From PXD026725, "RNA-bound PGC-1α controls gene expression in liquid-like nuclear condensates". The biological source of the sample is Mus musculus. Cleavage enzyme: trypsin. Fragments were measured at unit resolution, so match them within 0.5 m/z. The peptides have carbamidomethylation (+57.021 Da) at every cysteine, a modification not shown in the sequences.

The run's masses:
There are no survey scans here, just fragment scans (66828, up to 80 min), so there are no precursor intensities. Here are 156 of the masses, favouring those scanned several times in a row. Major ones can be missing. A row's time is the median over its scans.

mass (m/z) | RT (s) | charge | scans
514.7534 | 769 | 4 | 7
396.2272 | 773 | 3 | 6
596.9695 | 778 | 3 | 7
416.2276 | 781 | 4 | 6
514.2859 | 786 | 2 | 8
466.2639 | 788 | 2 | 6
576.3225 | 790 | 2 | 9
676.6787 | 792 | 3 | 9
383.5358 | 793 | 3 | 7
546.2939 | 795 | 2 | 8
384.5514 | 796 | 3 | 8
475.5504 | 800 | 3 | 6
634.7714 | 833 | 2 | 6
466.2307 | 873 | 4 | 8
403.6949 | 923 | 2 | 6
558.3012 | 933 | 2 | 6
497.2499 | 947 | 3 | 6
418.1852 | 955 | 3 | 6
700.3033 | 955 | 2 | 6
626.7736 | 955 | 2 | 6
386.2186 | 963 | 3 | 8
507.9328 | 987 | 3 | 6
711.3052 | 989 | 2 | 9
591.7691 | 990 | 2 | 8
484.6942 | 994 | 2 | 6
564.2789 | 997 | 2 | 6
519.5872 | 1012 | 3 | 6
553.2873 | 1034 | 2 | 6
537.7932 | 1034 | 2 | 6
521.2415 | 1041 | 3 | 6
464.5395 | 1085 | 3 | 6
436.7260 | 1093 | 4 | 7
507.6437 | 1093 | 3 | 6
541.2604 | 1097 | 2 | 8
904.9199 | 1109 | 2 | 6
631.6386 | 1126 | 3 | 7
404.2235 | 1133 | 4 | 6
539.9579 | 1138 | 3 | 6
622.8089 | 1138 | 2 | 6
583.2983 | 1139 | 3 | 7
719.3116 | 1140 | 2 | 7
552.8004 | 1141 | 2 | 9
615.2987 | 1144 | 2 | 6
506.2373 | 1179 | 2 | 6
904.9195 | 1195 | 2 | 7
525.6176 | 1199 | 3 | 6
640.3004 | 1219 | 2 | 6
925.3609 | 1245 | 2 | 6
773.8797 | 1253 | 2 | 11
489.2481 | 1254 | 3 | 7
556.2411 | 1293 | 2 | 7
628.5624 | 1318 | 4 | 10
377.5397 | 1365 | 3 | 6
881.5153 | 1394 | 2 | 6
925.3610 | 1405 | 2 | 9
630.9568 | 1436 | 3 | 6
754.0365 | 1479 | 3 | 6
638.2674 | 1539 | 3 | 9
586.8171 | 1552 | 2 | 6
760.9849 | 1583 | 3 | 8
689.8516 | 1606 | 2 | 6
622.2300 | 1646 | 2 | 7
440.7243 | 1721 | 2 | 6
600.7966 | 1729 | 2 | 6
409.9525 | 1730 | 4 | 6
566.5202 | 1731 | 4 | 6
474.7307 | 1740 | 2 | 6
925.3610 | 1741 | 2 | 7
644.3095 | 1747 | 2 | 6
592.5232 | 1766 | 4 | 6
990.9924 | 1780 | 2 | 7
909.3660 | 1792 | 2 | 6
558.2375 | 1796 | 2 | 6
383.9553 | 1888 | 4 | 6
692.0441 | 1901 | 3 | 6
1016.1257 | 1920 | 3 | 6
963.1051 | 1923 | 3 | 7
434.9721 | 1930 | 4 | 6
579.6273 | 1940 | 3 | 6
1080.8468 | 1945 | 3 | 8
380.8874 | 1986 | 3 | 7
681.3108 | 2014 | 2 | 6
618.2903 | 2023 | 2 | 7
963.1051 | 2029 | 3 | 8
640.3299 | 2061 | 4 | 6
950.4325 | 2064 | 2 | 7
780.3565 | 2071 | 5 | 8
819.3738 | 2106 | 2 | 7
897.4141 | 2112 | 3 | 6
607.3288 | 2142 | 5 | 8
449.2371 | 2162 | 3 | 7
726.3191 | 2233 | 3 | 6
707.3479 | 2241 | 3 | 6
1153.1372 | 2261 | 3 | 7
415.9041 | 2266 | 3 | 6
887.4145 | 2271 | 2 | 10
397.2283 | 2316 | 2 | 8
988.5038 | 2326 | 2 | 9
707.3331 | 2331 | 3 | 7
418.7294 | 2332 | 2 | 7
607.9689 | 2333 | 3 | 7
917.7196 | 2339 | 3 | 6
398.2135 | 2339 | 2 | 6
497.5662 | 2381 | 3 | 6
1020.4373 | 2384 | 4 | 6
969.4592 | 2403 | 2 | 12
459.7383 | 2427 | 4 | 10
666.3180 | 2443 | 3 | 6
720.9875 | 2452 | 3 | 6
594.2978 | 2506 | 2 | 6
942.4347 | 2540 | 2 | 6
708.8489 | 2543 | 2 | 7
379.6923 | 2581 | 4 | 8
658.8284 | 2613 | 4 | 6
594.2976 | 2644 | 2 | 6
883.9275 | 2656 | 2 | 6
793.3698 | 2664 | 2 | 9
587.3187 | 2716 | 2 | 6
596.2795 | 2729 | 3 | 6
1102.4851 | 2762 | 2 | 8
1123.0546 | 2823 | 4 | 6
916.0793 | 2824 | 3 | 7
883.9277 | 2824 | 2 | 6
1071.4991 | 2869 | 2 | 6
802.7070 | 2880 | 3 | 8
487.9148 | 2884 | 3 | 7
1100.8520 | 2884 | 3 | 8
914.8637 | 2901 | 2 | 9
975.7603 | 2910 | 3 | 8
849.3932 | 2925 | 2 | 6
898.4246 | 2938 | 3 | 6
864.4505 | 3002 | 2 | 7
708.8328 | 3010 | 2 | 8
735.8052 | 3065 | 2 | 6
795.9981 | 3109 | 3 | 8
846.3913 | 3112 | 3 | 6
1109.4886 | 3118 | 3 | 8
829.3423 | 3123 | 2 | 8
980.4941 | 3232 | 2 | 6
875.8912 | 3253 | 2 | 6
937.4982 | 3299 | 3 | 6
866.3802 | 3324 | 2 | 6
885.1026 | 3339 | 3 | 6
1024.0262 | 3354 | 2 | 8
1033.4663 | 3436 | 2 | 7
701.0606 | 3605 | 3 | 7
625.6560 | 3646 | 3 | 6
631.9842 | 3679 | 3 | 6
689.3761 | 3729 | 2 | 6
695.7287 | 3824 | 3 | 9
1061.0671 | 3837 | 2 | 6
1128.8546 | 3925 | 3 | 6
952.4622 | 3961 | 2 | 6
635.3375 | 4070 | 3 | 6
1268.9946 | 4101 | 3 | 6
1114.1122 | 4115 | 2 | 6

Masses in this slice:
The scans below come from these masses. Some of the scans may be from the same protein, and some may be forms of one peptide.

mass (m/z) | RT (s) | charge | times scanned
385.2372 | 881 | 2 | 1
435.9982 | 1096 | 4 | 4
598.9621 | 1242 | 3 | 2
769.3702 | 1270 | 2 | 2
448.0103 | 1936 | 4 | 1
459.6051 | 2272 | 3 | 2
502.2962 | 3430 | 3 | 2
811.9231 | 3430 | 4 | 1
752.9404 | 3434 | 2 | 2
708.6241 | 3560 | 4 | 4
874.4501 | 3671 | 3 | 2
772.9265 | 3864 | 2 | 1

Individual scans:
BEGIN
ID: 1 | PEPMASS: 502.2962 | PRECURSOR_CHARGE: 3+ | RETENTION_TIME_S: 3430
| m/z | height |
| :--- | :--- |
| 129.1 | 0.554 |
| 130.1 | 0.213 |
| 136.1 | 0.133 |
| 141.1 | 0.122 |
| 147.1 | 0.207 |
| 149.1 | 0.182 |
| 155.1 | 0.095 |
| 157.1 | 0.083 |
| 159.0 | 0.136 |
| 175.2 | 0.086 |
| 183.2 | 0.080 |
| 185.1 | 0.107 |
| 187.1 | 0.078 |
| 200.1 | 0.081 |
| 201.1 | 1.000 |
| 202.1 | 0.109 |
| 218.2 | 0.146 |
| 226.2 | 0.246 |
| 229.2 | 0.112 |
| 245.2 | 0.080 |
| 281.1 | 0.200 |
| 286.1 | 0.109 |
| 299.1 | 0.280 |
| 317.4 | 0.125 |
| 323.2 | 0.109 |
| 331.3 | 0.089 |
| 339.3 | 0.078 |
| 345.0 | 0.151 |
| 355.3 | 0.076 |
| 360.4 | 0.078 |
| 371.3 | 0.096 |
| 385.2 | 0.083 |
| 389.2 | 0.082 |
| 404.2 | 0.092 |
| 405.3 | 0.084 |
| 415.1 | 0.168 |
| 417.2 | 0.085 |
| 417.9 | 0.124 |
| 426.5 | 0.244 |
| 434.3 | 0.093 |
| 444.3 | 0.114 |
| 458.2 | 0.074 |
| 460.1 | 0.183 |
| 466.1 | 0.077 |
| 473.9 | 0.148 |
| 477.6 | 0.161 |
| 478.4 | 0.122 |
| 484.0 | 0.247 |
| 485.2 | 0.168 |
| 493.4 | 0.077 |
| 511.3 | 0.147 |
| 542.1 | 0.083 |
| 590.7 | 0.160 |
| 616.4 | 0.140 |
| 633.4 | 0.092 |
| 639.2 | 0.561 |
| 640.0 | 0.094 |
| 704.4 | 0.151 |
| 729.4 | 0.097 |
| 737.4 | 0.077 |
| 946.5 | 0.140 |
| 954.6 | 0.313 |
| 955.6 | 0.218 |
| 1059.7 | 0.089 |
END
Candidates, best first:
* DLPPKPQLGDLLAK (confidence 99%)
Source protein: Arf-GAP with SH3 domain, ANK repeat and PH domain-containing protein 1 (Asap1, Q9QWY8)
Fragment matches:
ion	m/z
y1	147.1
y2	218.2
y3	331.3
y4	444.3
y6	616.4
y7	729.4
y9	954.6
y10++	542.1
y11++	590.7
y12++	639.2
b2	229.2
b7++	389.2
b9	946.5
b9++	473.9
y1-H2O	129.1
y2-H2O	200.1
a2	201.1
y9 isotope	955.6

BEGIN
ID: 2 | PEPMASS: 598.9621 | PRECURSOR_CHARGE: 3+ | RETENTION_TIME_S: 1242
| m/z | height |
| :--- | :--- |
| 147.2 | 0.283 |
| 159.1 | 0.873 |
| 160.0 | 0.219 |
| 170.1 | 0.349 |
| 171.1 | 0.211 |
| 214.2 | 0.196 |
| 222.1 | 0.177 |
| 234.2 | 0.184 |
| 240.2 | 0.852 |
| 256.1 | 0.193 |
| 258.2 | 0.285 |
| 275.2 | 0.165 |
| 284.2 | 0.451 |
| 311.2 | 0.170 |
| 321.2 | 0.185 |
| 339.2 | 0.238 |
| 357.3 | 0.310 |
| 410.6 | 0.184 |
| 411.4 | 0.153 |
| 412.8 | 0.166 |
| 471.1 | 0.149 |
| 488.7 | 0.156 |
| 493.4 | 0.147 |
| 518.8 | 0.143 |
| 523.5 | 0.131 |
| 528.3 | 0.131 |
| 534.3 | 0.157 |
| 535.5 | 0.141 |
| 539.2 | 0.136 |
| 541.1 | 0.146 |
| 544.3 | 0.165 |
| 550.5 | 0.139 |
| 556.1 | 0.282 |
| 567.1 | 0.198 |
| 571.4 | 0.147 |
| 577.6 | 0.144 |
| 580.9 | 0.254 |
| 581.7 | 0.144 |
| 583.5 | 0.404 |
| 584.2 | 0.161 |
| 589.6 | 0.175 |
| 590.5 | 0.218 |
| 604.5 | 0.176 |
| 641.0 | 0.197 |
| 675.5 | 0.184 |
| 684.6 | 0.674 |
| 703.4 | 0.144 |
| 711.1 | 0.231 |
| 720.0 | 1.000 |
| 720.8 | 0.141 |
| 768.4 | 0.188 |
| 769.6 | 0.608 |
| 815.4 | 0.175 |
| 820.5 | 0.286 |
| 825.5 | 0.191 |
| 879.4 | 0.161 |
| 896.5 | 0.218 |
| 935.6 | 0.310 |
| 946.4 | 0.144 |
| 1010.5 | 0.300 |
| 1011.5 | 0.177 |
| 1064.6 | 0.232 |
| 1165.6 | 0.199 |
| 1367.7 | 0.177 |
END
Candidates, best first:
* EKVASDTEDTDRITSK (confidence 99%)
Source protein: Arginine-glutamic acid dipeptide repeats protein (Rere, Q80TZ9)
Fragment matches:
ion	m/z
y1	147.2
y2	234.2
y5	604.5
y7	820.5
y8	935.6
y9	1064.6
y10	1165.6
y10++	583.5
y11++	641.0
y12	1367.7
y12++	684.6
y13++	720.0
y14++	769.6
y15+++	556.1
b2	258.2
b3	357.3
y12-H2O++	675.5
b2-H2O	240.2
b3-H2O	339.2
a7	703.4

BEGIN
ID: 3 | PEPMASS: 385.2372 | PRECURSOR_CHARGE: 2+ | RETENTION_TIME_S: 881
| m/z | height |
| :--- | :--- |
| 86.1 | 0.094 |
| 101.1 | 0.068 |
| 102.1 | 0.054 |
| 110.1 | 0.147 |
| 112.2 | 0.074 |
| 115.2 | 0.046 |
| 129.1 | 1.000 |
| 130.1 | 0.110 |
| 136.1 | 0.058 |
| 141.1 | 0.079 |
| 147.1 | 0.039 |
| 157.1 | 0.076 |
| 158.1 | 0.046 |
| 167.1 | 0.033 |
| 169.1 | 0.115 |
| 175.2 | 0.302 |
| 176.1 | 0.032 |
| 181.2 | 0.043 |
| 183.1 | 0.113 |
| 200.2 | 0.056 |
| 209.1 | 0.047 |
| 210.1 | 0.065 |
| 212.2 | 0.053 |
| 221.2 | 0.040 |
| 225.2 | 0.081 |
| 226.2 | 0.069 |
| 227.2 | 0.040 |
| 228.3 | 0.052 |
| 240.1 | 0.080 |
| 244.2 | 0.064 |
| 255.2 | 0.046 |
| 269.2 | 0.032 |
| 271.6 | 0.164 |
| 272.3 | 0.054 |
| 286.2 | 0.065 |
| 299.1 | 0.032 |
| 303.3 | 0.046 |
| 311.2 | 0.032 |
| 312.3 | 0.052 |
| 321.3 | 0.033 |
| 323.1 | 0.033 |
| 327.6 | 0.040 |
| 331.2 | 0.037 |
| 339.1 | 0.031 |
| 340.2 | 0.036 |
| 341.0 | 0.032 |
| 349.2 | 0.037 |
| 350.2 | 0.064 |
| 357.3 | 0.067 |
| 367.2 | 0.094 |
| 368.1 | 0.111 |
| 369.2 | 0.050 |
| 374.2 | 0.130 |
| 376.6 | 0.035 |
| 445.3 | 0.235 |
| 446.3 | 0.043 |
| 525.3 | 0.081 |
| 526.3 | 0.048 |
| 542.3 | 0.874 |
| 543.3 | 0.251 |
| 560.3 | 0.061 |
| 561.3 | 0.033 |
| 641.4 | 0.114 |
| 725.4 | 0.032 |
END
Candidates, best first:
* KVPAAQR (confidence 98%)
Source protein: Heterochromatin protein 1-binding protein 3 (Hp1bp3, Q3TEA8)
Fragment matches:
ion	m/z
y1	175.2
y2	303.3
y3	374.2
y4	445.3
y5	542.3
y5++	271.6
y6	641.4
b2	228.3
y1-H2O	157.1
y3-NH3	357.3
y5-NH3	525.3
b2-H2O	210.1
a1	101.1
a2	200.2
y4 isotope	446.3
y5 isotope	543.3

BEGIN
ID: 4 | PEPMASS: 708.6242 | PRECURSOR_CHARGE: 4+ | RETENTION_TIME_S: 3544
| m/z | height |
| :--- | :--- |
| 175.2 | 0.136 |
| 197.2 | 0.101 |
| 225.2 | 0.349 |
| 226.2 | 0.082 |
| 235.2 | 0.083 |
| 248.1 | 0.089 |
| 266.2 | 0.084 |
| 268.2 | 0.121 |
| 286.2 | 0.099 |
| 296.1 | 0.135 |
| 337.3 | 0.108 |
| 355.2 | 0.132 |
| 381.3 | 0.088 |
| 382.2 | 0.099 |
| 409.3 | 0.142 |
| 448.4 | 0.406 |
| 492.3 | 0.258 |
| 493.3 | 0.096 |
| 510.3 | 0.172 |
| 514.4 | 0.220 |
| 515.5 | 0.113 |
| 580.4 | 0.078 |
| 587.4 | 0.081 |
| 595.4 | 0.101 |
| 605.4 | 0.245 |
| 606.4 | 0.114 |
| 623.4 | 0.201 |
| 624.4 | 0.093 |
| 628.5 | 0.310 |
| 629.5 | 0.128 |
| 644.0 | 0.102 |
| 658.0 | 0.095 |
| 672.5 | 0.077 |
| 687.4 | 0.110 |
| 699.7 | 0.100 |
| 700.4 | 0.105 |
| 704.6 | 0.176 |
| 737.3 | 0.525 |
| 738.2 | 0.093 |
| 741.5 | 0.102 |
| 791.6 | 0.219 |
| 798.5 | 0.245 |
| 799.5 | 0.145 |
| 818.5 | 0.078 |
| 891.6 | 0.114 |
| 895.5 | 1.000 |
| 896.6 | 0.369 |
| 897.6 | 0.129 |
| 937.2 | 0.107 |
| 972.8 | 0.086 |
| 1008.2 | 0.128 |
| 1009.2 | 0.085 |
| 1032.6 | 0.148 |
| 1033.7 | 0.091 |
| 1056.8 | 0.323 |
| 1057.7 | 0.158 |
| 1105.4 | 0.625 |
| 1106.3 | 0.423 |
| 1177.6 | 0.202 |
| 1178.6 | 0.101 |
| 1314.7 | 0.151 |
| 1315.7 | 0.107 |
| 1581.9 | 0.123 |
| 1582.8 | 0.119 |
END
Candidates, best first:
* HSALTIPPAAGPHPFASFHPGLNPLER (confidence 99%)
Source protein: Arginine-glutamic acid dipeptide repeats protein (Rere, Q80TZ9)
Fragment matches:
ion	m/z
y1	175.2
y4	514.4
y5	628.5
y6	741.5
y7	798.5
y8	895.5
y8++	448.4
y9	1032.6
y14	1581.9
y14++	791.6
y17++	937.2
y18++	972.8
y19++	1008.2
y19+++	672.5
y20++	1056.8
y21++	1105.4
y21+++	737.3
b2	225.2
b3	296.1
b4	409.3
b5	510.3
b6	623.4
y2-H2O	286.2
b5-H2O	492.3
b6-H2O	605.4
b18-H2O++	891.6
a2	197.2
a3	268.2
a4	381.3
a6	595.4
b5-H2O isotope	493.3
b6-H2O isotope	606.4
b6 isotope	624.4
y5 isotope	629.5
y8 isotope	896.6
y9 isotope	1033.7
y14 isotope	1582.8

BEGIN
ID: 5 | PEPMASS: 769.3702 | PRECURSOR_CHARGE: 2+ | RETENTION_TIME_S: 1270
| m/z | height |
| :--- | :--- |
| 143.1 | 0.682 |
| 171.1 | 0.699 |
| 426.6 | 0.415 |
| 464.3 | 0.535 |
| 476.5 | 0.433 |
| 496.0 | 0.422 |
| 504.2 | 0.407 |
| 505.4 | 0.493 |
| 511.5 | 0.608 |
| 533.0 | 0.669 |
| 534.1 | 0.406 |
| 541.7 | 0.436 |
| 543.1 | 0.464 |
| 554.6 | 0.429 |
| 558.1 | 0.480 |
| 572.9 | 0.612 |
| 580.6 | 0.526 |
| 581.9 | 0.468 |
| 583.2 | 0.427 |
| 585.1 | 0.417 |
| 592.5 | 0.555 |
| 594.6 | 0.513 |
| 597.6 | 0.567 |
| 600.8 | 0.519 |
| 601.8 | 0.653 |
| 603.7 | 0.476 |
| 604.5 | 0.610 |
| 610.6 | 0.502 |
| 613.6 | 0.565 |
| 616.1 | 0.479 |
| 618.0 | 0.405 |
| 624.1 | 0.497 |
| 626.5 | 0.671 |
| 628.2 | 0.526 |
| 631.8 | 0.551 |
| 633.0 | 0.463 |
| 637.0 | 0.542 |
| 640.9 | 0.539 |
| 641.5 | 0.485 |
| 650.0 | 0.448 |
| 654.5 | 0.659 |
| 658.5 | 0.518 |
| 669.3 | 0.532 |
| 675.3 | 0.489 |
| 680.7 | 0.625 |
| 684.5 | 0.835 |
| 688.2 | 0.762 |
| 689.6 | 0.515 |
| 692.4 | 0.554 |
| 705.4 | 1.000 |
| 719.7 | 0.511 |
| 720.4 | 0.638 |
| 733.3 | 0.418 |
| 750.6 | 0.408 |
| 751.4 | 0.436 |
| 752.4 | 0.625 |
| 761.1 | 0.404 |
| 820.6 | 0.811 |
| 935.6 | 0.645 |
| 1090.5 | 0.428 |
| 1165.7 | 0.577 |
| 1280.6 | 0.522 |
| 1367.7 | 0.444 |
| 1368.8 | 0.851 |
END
Compared with scan 2, this peptide measures about 257.14 Da lighter. Shared peaks include scan 2's y5, y7, y8, y10, y11++, y12 and y12++.
Candidates, best first:
* VASDTEDTDRITSK (confidence 99%)
Source protein: Arginine-glutamic acid dipeptide repeats protein (Rere, Q80TZ9)
Fragment matches:
ion	m/z
y5	604.5
y6	719.7
y7	820.6
y8	935.6
y9++	533.0
y10	1165.7
y11	1280.6
y11++	640.9
y12	1367.7
y12++	684.5
b2	171.1
b10	1090.5
a2	143.1

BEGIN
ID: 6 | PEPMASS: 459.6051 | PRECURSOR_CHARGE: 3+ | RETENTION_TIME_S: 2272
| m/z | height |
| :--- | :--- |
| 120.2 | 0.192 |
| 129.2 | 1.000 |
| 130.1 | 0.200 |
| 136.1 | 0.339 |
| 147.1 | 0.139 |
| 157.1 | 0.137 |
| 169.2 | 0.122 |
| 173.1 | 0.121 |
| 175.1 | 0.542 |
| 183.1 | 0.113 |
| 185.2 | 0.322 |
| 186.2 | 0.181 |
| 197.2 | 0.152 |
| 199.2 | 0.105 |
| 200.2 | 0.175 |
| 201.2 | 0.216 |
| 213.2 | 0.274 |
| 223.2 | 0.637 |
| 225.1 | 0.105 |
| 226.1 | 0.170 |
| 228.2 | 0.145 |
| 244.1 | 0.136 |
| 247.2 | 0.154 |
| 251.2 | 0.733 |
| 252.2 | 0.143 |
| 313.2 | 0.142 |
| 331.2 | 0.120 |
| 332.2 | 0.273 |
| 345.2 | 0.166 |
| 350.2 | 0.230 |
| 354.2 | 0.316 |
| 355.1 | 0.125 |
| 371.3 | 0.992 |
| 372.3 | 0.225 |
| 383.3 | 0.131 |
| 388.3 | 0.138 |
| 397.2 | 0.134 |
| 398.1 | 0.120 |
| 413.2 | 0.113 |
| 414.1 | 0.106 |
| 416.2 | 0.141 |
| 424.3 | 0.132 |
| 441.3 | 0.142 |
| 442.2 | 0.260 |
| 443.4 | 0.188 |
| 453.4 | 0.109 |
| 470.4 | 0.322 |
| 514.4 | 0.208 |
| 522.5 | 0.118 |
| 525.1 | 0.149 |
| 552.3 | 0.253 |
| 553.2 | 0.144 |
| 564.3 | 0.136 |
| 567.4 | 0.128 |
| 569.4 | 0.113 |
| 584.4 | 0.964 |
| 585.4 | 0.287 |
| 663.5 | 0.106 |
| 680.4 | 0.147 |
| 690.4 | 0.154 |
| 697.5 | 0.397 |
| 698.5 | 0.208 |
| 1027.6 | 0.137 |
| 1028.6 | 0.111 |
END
Candidates, best first:
* HLVSDKLNVPVR (confidence 99%)
Source protein: Ubiquitin-like protein 4A (Ubl4a, P21126)
Fragment matches:
ion	m/z
y1	175.1
y3	371.3
y4	470.4
y5	584.4
y6	697.5
y7++	413.2
y9	1027.6
y9++	514.4
y10++	564.3
b2	251.2
b3	350.2
b6	680.4
b7++	397.2
y3-NH3	354.2
b7-H2O++	388.3
a2	223.2
b5 or b10++	552.3
y3 isotope	372.3
y5 isotope	585.4
y6 isotope	698.5
y9 isotope	1028.6

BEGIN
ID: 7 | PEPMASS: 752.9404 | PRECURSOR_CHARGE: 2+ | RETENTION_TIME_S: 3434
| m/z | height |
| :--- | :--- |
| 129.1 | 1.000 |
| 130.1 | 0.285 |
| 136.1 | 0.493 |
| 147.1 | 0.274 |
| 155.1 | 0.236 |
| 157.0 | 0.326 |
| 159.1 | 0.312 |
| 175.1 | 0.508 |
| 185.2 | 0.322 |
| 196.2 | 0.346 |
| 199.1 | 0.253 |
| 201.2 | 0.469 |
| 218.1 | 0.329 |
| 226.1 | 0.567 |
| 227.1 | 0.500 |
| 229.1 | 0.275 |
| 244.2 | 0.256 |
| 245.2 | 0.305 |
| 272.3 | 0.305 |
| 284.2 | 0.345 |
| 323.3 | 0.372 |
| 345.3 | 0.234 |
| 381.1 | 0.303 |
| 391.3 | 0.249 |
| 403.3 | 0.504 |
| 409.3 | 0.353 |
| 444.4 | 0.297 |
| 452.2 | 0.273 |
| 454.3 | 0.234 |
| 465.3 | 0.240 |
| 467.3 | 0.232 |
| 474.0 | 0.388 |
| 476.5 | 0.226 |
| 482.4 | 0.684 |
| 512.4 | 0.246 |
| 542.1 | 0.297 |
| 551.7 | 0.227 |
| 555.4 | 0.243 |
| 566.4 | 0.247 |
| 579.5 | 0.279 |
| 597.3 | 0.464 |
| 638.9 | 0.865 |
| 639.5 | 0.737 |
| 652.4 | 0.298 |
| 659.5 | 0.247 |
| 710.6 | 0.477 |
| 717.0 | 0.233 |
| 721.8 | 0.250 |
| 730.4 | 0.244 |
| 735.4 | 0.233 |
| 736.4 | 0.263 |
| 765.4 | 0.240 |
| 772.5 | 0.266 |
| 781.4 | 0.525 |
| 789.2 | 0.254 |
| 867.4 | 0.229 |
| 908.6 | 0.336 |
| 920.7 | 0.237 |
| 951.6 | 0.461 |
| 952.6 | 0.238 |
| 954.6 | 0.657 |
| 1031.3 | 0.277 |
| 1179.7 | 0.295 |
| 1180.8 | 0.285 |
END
Same neutral mass as scan 1, in a different charge state and at about the same time. Recurring here: that scan's b2, b9++, y1, y2, y4, y9, y10++ and y12++.
Candidates, best first:
* DLPPKPQLGDLLAK (confidence 99%)
Source protein: Arf-GAP with SH3 domain, ANK repeat and PH domain-containing protein 1 (Asap1, Q9QWY8)
Fragment matches:
ion	m/z
y1	147.1
y2	218.1
y4	444.4
y9	954.6
y10++	542.1
y11	1179.7
y12++	638.9
b2	229.1
b9++	474.0
y1-H2O	129.1
a2	201.2

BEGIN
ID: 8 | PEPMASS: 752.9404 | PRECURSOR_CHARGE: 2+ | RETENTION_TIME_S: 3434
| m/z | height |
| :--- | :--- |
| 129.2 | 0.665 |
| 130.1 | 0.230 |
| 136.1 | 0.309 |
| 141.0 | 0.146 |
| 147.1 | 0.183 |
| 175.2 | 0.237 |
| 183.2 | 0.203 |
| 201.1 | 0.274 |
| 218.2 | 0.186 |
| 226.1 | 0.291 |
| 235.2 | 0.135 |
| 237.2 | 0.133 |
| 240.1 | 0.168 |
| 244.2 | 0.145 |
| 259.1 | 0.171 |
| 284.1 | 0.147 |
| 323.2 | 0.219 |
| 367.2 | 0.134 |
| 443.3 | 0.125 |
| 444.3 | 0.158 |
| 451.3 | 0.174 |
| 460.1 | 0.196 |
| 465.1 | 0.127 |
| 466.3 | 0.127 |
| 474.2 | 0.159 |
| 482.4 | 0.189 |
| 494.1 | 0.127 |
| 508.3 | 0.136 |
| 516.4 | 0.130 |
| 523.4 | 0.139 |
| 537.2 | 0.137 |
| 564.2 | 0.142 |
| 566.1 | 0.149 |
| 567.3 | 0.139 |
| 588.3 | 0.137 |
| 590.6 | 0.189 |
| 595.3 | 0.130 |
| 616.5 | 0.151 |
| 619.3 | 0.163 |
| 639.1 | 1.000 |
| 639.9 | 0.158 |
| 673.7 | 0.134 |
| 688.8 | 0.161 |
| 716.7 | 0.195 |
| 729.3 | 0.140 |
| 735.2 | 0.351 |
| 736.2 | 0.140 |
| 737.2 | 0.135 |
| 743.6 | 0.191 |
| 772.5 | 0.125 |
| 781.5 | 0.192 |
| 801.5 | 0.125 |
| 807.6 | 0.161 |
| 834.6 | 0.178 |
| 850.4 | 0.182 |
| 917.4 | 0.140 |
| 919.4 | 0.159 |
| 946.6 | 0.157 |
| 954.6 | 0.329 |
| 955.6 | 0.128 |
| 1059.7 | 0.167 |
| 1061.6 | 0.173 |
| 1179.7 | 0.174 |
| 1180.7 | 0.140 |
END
Same precursor as scan 7 and at about the same time. The peaks in common include scan 7's y1, y2, y4, y9, y11 and y12++.
Candidates, best first:
* DLPPKPQLGDLLAK (confidence 99%)
Source protein: Arf-GAP with SH3 domain, ANK repeat and PH domain-containing protein 1 (Asap1, Q9QWY8)
Fragment matches:
ion	m/z
y1	147.1
y2	218.2
y4	444.3
y6	616.5
y7	729.3
y9	954.6
y11	1179.7
y11++	590.6
y12++	639.1
b9	946.6
b10	1061.6
y1-H2O	129.2
a5	523.4
a2 or y2-NH3	201.1
y9 isotope	955.6
y11 isotope	1180.7

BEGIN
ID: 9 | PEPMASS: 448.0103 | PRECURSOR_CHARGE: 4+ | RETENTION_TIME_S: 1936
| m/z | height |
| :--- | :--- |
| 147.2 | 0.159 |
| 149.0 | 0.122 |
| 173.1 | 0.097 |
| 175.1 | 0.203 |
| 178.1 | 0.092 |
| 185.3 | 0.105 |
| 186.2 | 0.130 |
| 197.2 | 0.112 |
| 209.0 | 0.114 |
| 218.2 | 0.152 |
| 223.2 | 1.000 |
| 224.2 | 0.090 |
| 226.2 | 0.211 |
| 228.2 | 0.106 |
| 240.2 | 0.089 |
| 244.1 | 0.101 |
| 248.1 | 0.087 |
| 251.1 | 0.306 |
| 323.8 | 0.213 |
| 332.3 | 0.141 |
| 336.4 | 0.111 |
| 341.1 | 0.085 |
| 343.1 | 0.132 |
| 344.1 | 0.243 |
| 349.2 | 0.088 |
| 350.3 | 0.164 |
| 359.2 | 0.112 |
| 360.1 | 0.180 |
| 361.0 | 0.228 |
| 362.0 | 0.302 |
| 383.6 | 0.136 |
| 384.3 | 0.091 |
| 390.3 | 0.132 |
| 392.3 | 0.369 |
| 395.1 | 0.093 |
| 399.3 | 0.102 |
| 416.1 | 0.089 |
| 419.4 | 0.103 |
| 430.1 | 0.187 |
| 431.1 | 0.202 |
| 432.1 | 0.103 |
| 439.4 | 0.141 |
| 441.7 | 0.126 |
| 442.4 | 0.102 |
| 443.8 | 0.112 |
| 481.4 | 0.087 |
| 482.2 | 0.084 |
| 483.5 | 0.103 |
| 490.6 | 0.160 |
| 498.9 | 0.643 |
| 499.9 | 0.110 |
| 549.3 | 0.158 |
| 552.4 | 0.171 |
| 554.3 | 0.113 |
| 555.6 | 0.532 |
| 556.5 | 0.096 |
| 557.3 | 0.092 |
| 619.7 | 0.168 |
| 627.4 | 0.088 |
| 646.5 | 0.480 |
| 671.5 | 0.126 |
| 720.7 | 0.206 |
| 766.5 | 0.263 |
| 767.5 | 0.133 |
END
Against scan 6, the neutral mass is about 412.22 Da heavier. Recurring here: scan 6's b2, b3 and y1. Shifted by that mass, divided by the ion's charge: that scan's y7++ to 619.7 (y10++ here), y9++ to 720.7 (y12++ here).
Candidates, best first:
* HLVSDKLNVPVRQQR (confidence 99%)
Source protein: Ubiquitin-like protein 4A (Ubl4a, P21126)
Fragment matches:
ion	m/z
y1	175.1
y6++	392.3
y8++	498.9
y9++	555.6
y10++	619.7
y12++	720.7
b2	251.1
b3	350.3
y6-NH3	766.5
b3-H2O	332.3
a2	223.2
b10++ or b5	552.4
y6-NH3 isotope	767.5

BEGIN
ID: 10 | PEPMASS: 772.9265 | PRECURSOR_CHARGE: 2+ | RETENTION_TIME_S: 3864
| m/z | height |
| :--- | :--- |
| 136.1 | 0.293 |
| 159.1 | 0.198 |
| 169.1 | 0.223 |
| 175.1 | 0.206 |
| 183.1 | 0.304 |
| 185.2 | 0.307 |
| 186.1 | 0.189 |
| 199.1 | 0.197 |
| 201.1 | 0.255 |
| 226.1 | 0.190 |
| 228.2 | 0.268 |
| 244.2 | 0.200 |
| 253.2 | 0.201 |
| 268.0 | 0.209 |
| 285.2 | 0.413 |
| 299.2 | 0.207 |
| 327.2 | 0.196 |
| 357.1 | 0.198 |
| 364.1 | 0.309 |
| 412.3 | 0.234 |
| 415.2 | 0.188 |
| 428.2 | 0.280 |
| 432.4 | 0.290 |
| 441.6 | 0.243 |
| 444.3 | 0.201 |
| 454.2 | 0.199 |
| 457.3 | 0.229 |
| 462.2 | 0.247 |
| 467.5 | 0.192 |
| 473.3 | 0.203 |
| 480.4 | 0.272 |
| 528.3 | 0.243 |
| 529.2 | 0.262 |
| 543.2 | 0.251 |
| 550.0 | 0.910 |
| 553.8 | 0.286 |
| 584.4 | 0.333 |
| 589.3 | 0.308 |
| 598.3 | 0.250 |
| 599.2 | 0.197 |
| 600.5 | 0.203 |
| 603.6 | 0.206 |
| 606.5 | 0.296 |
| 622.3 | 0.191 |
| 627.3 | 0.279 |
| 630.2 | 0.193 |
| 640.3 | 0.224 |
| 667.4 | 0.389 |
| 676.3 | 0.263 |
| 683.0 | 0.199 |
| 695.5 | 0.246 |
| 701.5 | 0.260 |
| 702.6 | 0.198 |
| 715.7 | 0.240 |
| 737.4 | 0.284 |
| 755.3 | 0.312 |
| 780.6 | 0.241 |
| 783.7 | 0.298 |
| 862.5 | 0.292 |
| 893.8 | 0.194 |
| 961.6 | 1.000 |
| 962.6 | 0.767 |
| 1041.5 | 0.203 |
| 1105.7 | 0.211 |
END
Candidates, best first:
* KGVFPVSFVHILSD (confidence 98%)
Source protein: Arf-GAP with SH3 domain, ANK repeat and PH domain-containing protein 1 (Asap1, Q9QWY8)
Fragment matches:
ion	m/z
y5	584.4
b3	285.2
b4	432.4
b5	529.2
b8	862.5
b9	961.6
b10++	550.0
b2-NH3	169.1
b9 isotope	962.6

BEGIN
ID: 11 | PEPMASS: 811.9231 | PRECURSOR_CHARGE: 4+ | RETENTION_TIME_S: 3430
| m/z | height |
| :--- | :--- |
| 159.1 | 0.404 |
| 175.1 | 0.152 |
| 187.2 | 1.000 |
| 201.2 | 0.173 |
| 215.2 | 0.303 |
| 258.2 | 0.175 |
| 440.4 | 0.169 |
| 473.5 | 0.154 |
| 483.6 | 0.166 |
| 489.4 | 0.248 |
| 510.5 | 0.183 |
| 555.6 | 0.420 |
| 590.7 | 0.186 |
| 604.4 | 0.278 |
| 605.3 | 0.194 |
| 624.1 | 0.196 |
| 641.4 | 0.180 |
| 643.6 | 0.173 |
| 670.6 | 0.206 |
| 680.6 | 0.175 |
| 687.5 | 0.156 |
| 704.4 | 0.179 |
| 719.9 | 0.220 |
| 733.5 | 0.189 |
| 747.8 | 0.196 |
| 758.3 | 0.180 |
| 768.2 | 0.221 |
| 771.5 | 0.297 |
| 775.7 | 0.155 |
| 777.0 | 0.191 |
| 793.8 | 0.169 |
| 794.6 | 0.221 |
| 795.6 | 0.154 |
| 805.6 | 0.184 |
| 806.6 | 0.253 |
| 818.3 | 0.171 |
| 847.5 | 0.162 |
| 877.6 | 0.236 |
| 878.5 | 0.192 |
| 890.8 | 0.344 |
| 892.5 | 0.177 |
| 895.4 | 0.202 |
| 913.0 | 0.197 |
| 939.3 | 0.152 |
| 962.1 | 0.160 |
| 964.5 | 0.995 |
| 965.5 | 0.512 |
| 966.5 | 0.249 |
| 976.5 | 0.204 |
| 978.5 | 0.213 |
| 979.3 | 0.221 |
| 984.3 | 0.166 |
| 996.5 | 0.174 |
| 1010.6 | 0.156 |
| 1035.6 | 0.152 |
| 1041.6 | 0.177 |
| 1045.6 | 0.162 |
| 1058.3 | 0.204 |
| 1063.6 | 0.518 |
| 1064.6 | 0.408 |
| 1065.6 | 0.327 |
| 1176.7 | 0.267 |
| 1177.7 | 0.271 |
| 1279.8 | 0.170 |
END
Candidates, best first:
* TISGHKLGISDVAWSSDSNLLVSASDDKTLK (confidence 99%)
Source protein: WD repeat-containing protein 5 (Wdr5, P61965)
Fragment matches:
ion	m/z
y4	489.4
y5	604.4
y7	806.6
y8	877.6
y9	964.5
y10	1063.6
y11	1176.7
y17++	890.8
b2	215.2
b11++	555.6
b13	1279.8
b14++	733.5
b15++	777.0
b19++	978.5
y10-H2O	1045.6
b15-H2O++	768.2
a2	187.2
b8 or y15-H2O++	794.6
immonium W	159.1
y9 isotope	965.5
y10 isotope	1064.6

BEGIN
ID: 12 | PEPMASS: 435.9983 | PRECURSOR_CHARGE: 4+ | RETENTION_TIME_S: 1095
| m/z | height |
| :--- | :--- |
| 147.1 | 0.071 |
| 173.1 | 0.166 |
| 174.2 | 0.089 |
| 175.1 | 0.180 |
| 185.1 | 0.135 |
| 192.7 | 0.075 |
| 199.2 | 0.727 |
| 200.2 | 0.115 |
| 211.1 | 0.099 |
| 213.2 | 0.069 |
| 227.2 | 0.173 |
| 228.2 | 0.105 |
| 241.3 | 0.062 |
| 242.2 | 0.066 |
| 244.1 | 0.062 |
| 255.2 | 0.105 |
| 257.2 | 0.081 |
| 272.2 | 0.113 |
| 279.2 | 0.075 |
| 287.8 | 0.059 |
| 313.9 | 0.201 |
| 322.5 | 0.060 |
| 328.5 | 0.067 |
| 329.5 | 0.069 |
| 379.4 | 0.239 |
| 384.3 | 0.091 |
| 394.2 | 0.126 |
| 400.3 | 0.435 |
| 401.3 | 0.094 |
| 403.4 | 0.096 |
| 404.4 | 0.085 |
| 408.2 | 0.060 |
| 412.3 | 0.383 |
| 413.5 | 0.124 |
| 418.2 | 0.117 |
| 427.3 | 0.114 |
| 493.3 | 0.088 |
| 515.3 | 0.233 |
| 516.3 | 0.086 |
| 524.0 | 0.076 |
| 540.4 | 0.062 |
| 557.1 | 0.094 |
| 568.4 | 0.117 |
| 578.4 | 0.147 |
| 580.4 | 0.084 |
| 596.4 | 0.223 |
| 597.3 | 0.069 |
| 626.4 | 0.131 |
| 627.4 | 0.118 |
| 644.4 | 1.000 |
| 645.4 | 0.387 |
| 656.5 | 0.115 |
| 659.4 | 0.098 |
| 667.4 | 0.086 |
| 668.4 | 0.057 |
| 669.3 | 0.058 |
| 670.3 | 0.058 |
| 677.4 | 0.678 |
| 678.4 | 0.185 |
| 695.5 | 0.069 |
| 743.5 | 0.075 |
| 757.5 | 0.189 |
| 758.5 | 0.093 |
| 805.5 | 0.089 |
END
Candidates, best first:
* ARPSPSVIKKPSGSSSR (confidence 99%)
Source protein: Heterochromatin protein 1-binding protein 3 (Hp1bp3, Q3TEA8)
Fragment matches:
ion	m/z
y1	175.1
y5	493.3
y6	580.4
y7	677.4
y8	805.5
y8++	403.4
y15++	757.5
b4	412.3
b5++	255.2
b6	596.4
b7	695.5
y2-H2O	244.1
y4-H2O	418.2
y7-H2O	659.4
b2-NH3	211.1
b6-H2O	578.4
b13-H2O++	644.4
b4-H2O or y8-H2O++	394.2
b6 isotope	597.3
y7 isotope	678.4

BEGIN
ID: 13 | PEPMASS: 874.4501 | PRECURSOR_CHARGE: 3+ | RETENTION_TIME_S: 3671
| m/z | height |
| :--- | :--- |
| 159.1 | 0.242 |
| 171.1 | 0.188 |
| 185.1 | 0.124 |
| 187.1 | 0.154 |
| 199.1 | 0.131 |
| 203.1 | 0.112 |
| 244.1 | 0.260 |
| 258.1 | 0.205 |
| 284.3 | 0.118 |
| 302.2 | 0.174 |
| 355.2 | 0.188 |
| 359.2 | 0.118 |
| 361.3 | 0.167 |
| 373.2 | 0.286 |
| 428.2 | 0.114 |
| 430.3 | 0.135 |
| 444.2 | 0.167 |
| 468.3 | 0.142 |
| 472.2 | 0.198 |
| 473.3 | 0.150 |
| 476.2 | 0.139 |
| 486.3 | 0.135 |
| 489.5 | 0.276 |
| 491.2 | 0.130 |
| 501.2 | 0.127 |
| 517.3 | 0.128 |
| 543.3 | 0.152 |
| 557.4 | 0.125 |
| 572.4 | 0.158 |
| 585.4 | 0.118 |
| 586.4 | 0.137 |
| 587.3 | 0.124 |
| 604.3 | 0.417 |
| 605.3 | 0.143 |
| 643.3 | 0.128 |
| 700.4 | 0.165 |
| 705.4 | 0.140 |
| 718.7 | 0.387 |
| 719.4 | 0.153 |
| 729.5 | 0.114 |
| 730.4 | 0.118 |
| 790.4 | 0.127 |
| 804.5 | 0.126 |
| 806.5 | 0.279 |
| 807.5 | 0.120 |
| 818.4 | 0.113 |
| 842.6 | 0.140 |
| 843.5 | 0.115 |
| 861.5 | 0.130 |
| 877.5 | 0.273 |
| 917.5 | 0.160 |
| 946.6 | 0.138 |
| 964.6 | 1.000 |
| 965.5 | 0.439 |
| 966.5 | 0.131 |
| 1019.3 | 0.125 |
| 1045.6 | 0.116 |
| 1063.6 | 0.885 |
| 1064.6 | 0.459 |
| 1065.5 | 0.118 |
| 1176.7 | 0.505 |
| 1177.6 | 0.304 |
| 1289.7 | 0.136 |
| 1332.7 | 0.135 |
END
Against scan 11, the neutral mass is about 623.33 Da lighter. Recurring here: that scan's y4, y5, y7, y8, y9, y10 and y11.
Candidates, best first:
* LGISDVAWSSDSNLLVSASDDKTLK (confidence 99%)
Source protein: WD repeat-containing protein 5 (Wdr5, P61965)
Fragment matches:
ion	m/z
y3	361.3
y4	489.5
y5	604.3
y6	719.4
y7	806.5
y8	877.5
y9	964.6
y10	1063.6
y11	1176.7
y12	1289.7
y19++	1019.3
b2	171.1
b3	284.3
b5	486.3
b6	585.4
b8	842.6
b13	1332.7
y5-H2O	586.4
y9-H2O	946.6
y10-H2O	1045.6
b5-H2O	468.3
a6	557.4
immonium W	159.1
y5 isotope	605.3
y7 isotope	807.5
y9 isotope	965.5
y10 isotope	1064.6
y11 isotope	1177.6

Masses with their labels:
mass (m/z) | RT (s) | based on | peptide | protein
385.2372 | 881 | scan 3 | KVPAAQR | Hp1bp3
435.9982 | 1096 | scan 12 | ARPSPSVIKKPSGSSSR | Hp1bp3
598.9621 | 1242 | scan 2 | EKVASDTEDTDRITSK | Rere
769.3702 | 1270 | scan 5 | VASDTEDTDRITSK | Rere
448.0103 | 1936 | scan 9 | HLVSDKLNVPVRQQR | Ubl4a
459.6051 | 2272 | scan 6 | HLVSDKLNVPVR | Ubl4a
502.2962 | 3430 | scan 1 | DLPPKPQLGDLLAK | Asap1
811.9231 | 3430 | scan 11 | TISGHKLGISDVAWSSDSNLLVSASDDKTLK | Wdr5
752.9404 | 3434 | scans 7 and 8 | DLPPKPQLGDLLAK | Asap1
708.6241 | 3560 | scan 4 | HSALTIPPAAGPHPFASFHPGLNPLER | Rere
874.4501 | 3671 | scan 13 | LGISDVAWSSDSNLLVSASDDKTLK | Wdr5
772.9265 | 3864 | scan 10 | KGVFPVSFVHILSD | Asap1

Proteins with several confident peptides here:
- Scans 1, 7, 8 and 10: 2 peptides of Arf-GAP with SH3 domain, ANK repeat and PH domain-containing protein 1 (Asap1, Q9QWY8). These scans cover residues 1006-1019 and 1134-1147 of its 1147 residues.
- Scans 2, 4 and 5: 3 peptides of Arginine-glutamic acid dipeptide repeats protein (Rere, Q80TZ9). These scans cover residues 652-667 and 1342-1368 of its 1558 residues.
- Scans 3 and 12: 2 peptides of Heterochromatin protein 1-binding protein 3 (Hp1bp3, Q3TEA8). These scans cover residues 483-489 and 510-526 of its 554 residues.
- Scans 6 and 9: 2 peptides of Ubiquitin-like protein 4A (Ubl4a, P21126). These scans cover residues 28-42 of its 157 residues.
- Scans 11 and 13: 2 peptides of WD repeat-containing protein 5 (Wdr5, P61965). These scans cover residues 82-112 of its 334 residues.